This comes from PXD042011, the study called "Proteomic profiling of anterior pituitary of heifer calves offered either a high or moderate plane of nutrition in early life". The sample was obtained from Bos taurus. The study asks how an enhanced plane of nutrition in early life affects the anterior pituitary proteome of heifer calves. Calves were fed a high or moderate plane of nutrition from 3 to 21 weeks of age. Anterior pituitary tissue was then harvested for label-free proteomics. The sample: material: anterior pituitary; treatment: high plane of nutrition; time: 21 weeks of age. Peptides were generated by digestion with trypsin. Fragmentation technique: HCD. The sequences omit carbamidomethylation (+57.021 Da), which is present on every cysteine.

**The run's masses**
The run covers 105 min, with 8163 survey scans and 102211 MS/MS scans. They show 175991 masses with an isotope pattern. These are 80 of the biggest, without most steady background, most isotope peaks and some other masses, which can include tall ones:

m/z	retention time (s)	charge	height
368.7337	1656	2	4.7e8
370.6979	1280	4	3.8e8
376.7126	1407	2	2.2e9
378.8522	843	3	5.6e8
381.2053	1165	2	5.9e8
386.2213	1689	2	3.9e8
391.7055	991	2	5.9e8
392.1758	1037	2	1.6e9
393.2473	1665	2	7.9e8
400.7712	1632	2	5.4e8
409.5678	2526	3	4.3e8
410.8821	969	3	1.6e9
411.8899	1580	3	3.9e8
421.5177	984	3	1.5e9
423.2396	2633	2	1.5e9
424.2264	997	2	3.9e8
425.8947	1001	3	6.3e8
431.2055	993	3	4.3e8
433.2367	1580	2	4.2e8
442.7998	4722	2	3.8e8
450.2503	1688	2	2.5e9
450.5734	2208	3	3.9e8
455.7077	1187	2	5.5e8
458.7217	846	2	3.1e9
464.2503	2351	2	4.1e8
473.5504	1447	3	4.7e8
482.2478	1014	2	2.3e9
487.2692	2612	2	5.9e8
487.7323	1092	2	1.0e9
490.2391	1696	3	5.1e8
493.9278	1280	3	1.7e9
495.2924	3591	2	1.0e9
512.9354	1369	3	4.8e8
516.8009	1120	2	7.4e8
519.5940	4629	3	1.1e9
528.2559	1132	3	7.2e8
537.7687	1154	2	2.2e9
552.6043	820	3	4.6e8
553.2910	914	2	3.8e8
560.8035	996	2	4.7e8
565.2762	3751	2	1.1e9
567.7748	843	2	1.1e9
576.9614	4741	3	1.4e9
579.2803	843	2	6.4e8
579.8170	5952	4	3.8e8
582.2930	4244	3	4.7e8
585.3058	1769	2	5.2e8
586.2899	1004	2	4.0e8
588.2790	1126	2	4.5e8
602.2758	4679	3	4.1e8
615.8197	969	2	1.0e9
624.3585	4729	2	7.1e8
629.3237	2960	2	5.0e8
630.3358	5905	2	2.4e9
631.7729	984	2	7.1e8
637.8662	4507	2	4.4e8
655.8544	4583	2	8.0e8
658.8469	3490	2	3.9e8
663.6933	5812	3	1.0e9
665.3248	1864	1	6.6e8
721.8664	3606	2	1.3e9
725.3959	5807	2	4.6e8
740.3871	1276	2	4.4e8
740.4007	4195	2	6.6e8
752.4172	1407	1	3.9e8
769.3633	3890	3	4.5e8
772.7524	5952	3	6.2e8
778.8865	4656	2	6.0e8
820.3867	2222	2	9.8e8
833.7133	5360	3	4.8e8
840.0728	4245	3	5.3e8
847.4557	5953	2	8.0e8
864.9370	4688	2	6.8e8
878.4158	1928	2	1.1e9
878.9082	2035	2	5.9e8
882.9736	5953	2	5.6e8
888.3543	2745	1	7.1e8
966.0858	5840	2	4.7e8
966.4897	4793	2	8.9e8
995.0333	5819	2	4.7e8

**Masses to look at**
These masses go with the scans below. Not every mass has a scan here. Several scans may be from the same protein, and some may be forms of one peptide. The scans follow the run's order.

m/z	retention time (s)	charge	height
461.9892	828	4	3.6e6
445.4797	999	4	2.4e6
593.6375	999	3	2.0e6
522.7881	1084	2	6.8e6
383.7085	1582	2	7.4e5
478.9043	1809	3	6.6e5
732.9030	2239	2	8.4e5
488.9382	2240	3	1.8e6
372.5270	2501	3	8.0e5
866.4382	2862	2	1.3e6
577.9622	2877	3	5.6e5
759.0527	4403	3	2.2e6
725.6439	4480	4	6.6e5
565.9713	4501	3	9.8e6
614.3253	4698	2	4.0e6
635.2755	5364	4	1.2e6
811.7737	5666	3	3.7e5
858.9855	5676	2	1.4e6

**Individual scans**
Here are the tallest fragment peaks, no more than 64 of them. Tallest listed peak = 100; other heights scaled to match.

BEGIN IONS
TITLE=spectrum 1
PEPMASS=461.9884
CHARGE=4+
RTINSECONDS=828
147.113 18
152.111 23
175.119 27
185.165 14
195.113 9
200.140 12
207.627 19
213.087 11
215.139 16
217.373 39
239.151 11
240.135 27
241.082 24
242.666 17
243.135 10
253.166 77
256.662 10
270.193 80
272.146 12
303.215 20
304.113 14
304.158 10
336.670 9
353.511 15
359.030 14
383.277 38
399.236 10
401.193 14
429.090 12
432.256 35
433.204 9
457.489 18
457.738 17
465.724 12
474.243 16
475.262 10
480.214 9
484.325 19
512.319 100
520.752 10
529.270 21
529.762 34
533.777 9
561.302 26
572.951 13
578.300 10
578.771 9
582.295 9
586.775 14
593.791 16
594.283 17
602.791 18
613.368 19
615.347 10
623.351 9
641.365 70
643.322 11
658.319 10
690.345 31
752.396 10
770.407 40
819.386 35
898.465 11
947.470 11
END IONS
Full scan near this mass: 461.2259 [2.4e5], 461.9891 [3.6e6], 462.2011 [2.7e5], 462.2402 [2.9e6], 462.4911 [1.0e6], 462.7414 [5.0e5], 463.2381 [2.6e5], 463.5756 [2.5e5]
Plausible peptides:
* TLQGQLEQKAQELGSSQ, likely, 65%
Assigned peaks:
215.139	b2
304.113	y3-NH3
457.489	precursor-H2O^4
457.738	precursor-NH3^4
465.724	y9-NH3^2
474.243	y9^2
529.270	y10-H2O^2
529.762	y10-NH3^2
593.791	y11-H2O^2
594.283	y11-NH3^2
602.791	y11^2
613.368	a6
623.351	b6-H2O
641.365	b6
752.396	b7-H2O
770.407	b7
819.386	y8
898.465	b8
947.470	y9

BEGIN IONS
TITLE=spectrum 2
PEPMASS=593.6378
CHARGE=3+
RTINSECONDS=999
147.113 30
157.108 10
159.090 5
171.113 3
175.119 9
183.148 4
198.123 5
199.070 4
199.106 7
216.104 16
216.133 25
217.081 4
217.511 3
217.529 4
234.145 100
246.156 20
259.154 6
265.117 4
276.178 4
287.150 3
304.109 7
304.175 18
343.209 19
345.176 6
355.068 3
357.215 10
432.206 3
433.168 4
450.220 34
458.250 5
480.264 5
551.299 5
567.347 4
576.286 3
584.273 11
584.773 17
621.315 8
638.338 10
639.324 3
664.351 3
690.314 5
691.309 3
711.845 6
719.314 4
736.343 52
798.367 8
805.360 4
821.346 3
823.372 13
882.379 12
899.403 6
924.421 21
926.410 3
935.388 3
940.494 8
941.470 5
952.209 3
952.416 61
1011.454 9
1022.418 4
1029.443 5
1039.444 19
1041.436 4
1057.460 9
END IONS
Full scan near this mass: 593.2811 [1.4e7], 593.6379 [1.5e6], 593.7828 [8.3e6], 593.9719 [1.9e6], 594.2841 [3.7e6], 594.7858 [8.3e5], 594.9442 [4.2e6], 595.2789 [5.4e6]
Plausible peptides:
* KLDPLGQQTCSAHPAR, confident, 99%
Assigned peaks:
157.108	y1-H2O
175.119	y1
246.156	y2
304.175	b6-NH3^2
343.209	y3
357.215	b3
450.220	y8^2
480.264	y4
551.299	y5
567.347	b5
621.315	y6-NH3
638.338	y6
711.845	y13^2
798.367	y7
882.379	y8-NH3
899.403	y8
Likely also present: RFPGYDSESK, 2+, precursor 593.28. Ions: y1 147.113, y2 234.145, b4 458.250, b6 736.343, b7 823.372, b8 952.416, b9 1039.444

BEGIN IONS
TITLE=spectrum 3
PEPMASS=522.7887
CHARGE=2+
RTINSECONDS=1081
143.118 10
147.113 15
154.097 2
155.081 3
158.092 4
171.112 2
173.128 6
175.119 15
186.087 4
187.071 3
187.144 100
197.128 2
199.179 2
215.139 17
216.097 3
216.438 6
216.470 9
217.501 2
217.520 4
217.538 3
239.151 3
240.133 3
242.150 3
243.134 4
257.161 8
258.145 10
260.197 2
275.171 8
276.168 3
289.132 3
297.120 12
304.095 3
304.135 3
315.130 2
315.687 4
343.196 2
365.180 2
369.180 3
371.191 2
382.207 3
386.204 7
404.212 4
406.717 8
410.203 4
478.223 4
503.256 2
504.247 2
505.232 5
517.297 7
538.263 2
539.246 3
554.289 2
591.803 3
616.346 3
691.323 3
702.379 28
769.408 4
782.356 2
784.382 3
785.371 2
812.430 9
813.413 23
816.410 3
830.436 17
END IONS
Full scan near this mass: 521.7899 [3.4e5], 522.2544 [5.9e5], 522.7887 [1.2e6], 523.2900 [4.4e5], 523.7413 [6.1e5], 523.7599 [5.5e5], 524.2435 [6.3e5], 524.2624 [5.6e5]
Plausible peptides:
* TLQGQLEQK, confident, 99%
Assigned peaks:
147.113	y1
158.092	QG-CO internal
186.087	QG internal
187.144	a2
197.128	b2-H2O
215.139	b2
242.150	LQ internal
243.134	LE internal
257.161	y2-H2O
258.145	y2-NH3
275.171	y2
343.196	b3
371.191	QLE internal
382.207	b4-H2O
386.204	y3-H2O
404.212	y3
406.717	y7-H2O^2
517.297	y4
702.379	y6
812.430	y7-H2O
813.413	y7-NH3
830.436	y7

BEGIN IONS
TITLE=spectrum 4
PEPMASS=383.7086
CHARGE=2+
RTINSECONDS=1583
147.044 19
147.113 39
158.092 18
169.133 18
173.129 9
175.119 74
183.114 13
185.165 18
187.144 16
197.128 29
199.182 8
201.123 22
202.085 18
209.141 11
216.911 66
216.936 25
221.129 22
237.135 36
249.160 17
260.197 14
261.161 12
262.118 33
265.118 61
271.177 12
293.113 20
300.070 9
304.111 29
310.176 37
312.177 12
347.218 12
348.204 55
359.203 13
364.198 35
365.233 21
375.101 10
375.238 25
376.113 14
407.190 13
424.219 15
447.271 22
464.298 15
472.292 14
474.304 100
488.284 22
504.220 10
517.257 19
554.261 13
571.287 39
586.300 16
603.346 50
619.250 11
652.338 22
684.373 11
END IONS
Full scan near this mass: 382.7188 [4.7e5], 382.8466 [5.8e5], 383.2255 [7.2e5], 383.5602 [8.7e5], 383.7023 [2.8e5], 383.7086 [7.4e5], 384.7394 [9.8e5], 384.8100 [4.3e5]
Plausible peptides:
* YEGAKAK, possible, 55%
Assigned peaks:
147.113	y1
201.123	y2-NH3
265.118	a2
271.177	AKA internal
293.113	b2
474.304	y5
603.346	y6
Likely also present: KVHVIFNYK, 3+, precursor 383.23. Ions: y2 310.176, b3 365.233, y3 424.219, b4 464.298, y4 571.287, y5 684.373

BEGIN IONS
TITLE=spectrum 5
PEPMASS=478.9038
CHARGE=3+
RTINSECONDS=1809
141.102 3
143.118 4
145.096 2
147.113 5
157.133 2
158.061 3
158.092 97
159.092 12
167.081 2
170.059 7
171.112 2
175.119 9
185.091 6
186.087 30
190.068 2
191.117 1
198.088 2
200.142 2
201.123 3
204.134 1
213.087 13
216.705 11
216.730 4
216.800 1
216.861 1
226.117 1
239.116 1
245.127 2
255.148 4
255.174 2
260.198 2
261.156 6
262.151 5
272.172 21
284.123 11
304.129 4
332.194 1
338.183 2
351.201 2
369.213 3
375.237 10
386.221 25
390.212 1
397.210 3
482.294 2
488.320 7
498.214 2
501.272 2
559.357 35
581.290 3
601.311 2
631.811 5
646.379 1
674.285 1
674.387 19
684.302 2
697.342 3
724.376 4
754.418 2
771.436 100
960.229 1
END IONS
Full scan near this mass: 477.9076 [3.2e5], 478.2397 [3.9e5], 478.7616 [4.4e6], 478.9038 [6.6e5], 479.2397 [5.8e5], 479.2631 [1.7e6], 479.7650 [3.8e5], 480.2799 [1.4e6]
Plausible peptides:
* ATTCFPRPMTPR, confident, 99%
Assigned peaks:
145.096	a2
158.092	y1-NH3
175.119	y1
255.148	y2-NH3
272.172	y2
501.272	y8^2
581.290	y9^2
601.311	y5
631.811	y10^2

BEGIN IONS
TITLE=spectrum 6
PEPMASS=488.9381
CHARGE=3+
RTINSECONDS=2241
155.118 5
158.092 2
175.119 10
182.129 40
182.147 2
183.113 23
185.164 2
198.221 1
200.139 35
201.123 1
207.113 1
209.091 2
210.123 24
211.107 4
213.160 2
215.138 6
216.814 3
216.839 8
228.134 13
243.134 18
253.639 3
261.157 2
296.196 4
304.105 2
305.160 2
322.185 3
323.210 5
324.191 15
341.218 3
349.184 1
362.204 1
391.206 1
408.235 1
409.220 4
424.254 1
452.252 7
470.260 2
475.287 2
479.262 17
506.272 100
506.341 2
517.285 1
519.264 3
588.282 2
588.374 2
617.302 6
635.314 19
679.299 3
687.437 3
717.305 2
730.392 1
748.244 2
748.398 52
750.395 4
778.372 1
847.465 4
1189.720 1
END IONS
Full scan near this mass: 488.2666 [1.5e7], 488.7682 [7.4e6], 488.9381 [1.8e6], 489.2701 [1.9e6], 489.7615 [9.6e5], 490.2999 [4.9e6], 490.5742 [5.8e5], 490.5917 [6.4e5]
Plausible peptides:
* RAYQCVVLLQSK, probable, 90%
Assigned peaks:
362.204	y3
391.206	b3
475.287	y4
519.264	b4
588.374	y5
679.299	b5
687.437	y6
778.372	b6
Likely also present: QVLEPSFR, 2+, precursor 488.27. Ions: y1 175.119, b2 228.134, y2 322.185, b3 341.218, y3 409.220, b4 470.260, y4 506.272, y5 635.314, y6 748.398, y7 847.465

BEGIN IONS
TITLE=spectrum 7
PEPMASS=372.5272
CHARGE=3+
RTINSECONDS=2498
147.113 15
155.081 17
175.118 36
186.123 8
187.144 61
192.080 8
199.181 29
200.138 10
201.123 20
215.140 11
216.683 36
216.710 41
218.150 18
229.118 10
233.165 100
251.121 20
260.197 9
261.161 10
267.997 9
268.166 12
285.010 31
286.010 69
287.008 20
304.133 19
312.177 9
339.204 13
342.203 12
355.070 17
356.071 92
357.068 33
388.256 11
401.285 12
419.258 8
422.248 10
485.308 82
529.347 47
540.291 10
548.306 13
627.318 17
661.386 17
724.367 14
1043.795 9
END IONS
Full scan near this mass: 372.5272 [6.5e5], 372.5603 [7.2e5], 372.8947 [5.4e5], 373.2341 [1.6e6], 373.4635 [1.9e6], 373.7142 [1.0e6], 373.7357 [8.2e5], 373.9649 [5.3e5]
Plausible peptides:
* MFLPSVEHR, probable, 90%
Assigned peaks:
175.118	y1
251.121	a2
312.177	y2
540.291	y4
627.318	y5
724.367	y6

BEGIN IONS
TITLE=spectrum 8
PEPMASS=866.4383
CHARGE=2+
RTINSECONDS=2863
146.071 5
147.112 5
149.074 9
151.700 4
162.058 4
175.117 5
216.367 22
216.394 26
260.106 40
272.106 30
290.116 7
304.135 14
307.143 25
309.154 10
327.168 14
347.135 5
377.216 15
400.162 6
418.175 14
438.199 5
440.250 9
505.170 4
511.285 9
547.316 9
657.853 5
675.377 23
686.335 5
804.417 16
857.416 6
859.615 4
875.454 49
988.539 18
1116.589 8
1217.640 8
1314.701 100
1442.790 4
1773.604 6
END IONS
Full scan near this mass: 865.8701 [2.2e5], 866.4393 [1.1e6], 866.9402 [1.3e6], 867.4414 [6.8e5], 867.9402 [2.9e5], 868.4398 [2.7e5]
Plausible peptides:
* ASMQPTQIAEGAGITTR, confident, 99%
Assigned peaks:
175.117	y1
260.106	MQ internal
272.106	b3-H2O
290.116	b3
309.154	QPT-H2O internal
327.168	QPT internal
347.135	SMQ internal
377.216	y3
400.162	b4-H2O
418.175	b4
440.250	PTQI internal
511.285	PTQIA internal
547.316	y5
657.853	y13^2
675.377	y7
804.417	y8
857.416	b8
875.454	y9
988.539	y10
1116.589	y11
1217.640	y12
1314.701	y13

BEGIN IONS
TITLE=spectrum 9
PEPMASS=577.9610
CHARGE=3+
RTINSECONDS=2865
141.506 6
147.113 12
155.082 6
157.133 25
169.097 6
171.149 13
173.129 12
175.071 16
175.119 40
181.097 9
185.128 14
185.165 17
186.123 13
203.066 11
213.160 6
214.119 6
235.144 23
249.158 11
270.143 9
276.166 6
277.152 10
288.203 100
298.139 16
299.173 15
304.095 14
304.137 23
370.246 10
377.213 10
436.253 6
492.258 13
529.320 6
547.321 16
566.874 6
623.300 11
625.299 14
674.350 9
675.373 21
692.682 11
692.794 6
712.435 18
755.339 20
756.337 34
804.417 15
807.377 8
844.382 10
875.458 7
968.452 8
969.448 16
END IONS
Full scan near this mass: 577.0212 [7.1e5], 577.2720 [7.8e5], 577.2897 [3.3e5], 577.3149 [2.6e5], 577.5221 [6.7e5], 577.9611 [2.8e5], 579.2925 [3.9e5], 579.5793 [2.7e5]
Same neutral mass as scan 8, at another charge and at about the same time. Shared peaks include scan 8's y1, y3, y5, y7, y8 and y9.
Plausible peptides:
* ASMQPTQIAEGAGITTR, probable, 90%
Assigned peaks:
175.119	y1
276.166	y2
377.213	y3
547.321	y5
675.373	y7
804.417	y8
875.458	y9

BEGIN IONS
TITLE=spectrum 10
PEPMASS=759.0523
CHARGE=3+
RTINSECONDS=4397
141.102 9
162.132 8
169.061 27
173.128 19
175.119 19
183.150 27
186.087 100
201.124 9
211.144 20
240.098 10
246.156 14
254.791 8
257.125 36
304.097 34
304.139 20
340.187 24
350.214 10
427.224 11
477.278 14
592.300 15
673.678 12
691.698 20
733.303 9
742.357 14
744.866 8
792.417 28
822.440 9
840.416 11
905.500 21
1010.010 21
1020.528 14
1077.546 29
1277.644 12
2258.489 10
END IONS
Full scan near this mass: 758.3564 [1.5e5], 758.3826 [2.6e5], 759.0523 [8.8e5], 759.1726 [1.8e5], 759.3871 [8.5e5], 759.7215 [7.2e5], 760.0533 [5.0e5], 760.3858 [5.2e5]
Plausible peptides:
* GQAPLESSLDSLGDISLDSSRK, probable, 90%
Assigned peaks:
169.061	b2-NH3
173.128	SL-CO internal
183.150	PL-CO internal
186.087	b2
201.124	SL internal
211.144	PL internal
240.098	b3-NH3
257.125	b3
340.187	PLE internal
477.278	y4
592.300	y5
673.678	y19^3
744.866	y14-NH3^2
792.417	y7
840.416	y16^2
905.500	y8
1010.010	y19^2
1020.528	y9
1077.546	y10
1277.644	y12

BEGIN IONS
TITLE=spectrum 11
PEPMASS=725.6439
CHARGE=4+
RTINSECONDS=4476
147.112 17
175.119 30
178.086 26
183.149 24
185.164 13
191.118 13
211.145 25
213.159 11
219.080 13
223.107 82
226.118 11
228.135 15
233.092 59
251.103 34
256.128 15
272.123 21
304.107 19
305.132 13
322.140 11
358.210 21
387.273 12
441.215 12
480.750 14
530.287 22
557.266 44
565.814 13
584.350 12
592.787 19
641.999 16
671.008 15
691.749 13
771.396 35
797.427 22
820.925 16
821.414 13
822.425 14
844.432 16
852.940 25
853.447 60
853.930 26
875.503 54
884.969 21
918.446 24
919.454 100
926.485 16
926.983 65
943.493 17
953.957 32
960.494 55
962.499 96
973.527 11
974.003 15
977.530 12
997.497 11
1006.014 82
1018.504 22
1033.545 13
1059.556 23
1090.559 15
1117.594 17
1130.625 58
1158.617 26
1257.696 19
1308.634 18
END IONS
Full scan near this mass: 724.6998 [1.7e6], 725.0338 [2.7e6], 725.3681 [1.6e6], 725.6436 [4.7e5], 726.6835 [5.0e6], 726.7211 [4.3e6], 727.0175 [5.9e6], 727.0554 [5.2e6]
Plausible peptides:
* AVDRDVREGADLLMVKPGTPYLDIVR isolated at M+1, probable, 90%
Assigned peaks:
175.119	y1
387.273	y3
557.266	b5
565.814	y10^2
592.787	b11^2
771.396	b14^2
820.925	b15^2
875.503	y7
884.969	b16^2
1130.625	y10

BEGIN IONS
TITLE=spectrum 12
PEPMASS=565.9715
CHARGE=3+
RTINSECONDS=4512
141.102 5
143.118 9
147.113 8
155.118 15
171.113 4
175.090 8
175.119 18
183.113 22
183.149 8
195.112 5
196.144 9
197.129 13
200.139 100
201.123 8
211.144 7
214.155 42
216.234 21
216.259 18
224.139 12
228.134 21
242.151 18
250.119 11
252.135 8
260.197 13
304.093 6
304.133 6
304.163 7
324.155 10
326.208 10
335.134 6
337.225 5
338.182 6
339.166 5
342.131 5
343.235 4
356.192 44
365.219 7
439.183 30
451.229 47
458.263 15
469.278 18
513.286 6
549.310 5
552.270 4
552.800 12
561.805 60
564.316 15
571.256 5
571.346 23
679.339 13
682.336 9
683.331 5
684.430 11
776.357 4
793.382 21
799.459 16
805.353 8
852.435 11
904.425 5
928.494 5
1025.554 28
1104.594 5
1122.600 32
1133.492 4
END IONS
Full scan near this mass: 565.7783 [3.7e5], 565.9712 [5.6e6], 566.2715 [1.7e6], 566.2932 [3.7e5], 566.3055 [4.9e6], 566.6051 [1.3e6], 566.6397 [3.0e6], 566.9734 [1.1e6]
Plausible peptides: not identified

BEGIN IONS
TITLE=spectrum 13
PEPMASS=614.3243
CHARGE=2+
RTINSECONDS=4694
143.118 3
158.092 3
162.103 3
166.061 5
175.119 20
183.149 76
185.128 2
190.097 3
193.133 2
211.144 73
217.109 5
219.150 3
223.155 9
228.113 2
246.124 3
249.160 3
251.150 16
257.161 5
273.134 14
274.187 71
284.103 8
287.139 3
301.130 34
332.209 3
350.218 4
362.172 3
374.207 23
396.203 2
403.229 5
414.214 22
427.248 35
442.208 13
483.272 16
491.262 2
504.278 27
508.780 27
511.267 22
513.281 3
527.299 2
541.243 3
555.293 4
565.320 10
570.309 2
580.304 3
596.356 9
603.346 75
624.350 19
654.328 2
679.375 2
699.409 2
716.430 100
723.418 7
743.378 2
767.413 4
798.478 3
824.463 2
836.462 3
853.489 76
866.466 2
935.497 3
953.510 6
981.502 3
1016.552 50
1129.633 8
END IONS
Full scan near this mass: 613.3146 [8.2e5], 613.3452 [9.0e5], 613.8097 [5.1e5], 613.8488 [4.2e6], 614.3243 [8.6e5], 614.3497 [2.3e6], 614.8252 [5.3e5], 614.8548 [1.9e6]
Plausible peptides:
* VFDVIISCFK, probable, 90%
Assigned peaks:
219.150	a2
362.172	b3
491.262	y8^2
541.243	y4
654.328	y5
767.413	y6
981.502	y8

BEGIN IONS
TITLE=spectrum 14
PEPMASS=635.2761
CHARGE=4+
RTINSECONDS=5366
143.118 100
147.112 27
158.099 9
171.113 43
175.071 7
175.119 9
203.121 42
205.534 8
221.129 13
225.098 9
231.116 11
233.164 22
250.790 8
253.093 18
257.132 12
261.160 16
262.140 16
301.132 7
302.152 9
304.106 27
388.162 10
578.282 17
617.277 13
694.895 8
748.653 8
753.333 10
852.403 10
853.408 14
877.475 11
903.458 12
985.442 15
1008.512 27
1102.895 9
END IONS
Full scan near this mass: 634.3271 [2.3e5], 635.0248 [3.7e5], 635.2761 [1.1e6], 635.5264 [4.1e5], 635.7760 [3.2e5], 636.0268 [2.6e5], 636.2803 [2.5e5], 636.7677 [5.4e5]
Plausible peptides: no peptide assigned

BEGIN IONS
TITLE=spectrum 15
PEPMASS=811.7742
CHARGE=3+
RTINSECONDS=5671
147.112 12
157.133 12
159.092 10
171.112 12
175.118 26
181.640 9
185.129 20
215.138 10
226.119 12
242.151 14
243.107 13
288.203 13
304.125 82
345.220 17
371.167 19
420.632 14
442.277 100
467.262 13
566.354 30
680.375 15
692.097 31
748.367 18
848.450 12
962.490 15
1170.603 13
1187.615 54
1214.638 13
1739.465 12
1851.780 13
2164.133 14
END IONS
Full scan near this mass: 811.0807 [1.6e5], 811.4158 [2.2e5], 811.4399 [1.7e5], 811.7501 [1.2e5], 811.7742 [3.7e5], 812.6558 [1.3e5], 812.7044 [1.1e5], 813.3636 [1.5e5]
Plausible peptides:
* NQQPVLPAGLQVPQTIVSSWNR isolated at M+1, probable, 90%
Assigned peaks:
159.092	immonium W
175.118	y1
226.119	PAG internal
243.107	b2
371.167	b3
467.262	PAGLQ internal
680.375	b6
748.367	y6
848.450	b8
962.490	y8
1170.603	y10-NH3
1187.615	y10

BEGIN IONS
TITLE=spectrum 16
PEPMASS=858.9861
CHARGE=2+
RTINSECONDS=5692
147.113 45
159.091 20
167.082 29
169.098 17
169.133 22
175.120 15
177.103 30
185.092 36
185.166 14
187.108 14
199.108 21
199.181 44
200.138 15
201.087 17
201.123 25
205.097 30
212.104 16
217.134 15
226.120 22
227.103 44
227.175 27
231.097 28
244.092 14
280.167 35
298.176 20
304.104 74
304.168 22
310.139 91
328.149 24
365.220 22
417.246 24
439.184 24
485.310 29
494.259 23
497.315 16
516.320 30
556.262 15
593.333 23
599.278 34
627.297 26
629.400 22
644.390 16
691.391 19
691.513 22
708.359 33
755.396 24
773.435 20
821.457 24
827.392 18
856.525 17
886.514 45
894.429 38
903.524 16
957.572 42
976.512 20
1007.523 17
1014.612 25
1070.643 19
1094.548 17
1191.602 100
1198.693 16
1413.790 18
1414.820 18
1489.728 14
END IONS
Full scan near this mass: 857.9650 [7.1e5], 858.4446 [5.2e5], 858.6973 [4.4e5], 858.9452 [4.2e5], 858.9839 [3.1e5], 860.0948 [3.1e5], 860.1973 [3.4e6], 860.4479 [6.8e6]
Plausible peptides:
* GFVSQQLTNLLVNGVK, confident, 99%
Assigned peaks:
147.113	y1
177.103	a2
205.097	b2
304.168	b3
417.246	y4
516.320	y5
629.400	y6
821.457	y15-H2O^2
856.525	y8
957.572	y9
1070.643	y10
1198.693	y11
1413.790	y13

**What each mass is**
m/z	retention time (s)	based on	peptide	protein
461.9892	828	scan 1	TLQGQLEQKAQELGSSQ (uncertain)	NUMA1, if the peptide is right
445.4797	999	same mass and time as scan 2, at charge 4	KLDPLGQQTCSAHPAR	NOP10
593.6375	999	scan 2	KLDPLGQQTCSAHPAR	NOP10
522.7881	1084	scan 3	TLQGQLEQK	NUMA1
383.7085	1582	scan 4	YEGAKAK (uncertain)	NUMA1, if the peptide is right
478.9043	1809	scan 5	ATTCFPRPMTPR	NUMA1
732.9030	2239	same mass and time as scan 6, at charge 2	RAYQCVVLLQSK	RARS1
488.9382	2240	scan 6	RAYQCVVLLQSK	RARS1
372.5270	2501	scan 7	MFLPSVEHR	EXOSC10
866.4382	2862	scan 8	ASMQPTQIAEGAGITTR	NUMA1
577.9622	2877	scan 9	ASMQPTQIAEGAGITTR	NUMA1
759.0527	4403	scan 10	GQAPLESSLDSLGDISLDSSRK	NUMA1
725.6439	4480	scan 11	AVDRDVREGADLLMVKPGTPYLDIVR isolated at M+1	ALAD
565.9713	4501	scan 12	unassigned	-
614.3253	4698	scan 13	VFDVIISCFK	HARS1
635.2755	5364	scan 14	unassigned	-
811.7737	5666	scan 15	NQQPVLPAGLQVPQTIVSSWNR isolated at M+1	EXOSC10
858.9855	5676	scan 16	GFVSQQLTNLLVNGVK	RARS1

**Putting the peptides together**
- Scans 3, 5, 8, 9 and 10: 4 peptides of Nuclear mitotic apparatus protein 1 (NUMA1, A0ABI0P0E9). These scans cover residues 1165-1173, 1780-1801, 1966-1982 and 2004-2015 of its 2114 residues. Scans 1 and 4 may belong here too.
- Scans 6 and 16: 2 peptides of Arginine--tRNA ligase, cytoplasmic (RARS1, A7YW98). These scans cover residues 169-184 and 289-300 of its 660 residues.
- Scans 7 and 15: 2 peptides of Exosome complex component 10 (EXOSC10, E1BMZ5). These scans cover residues 137-158 and 745-753 of its 937 residues.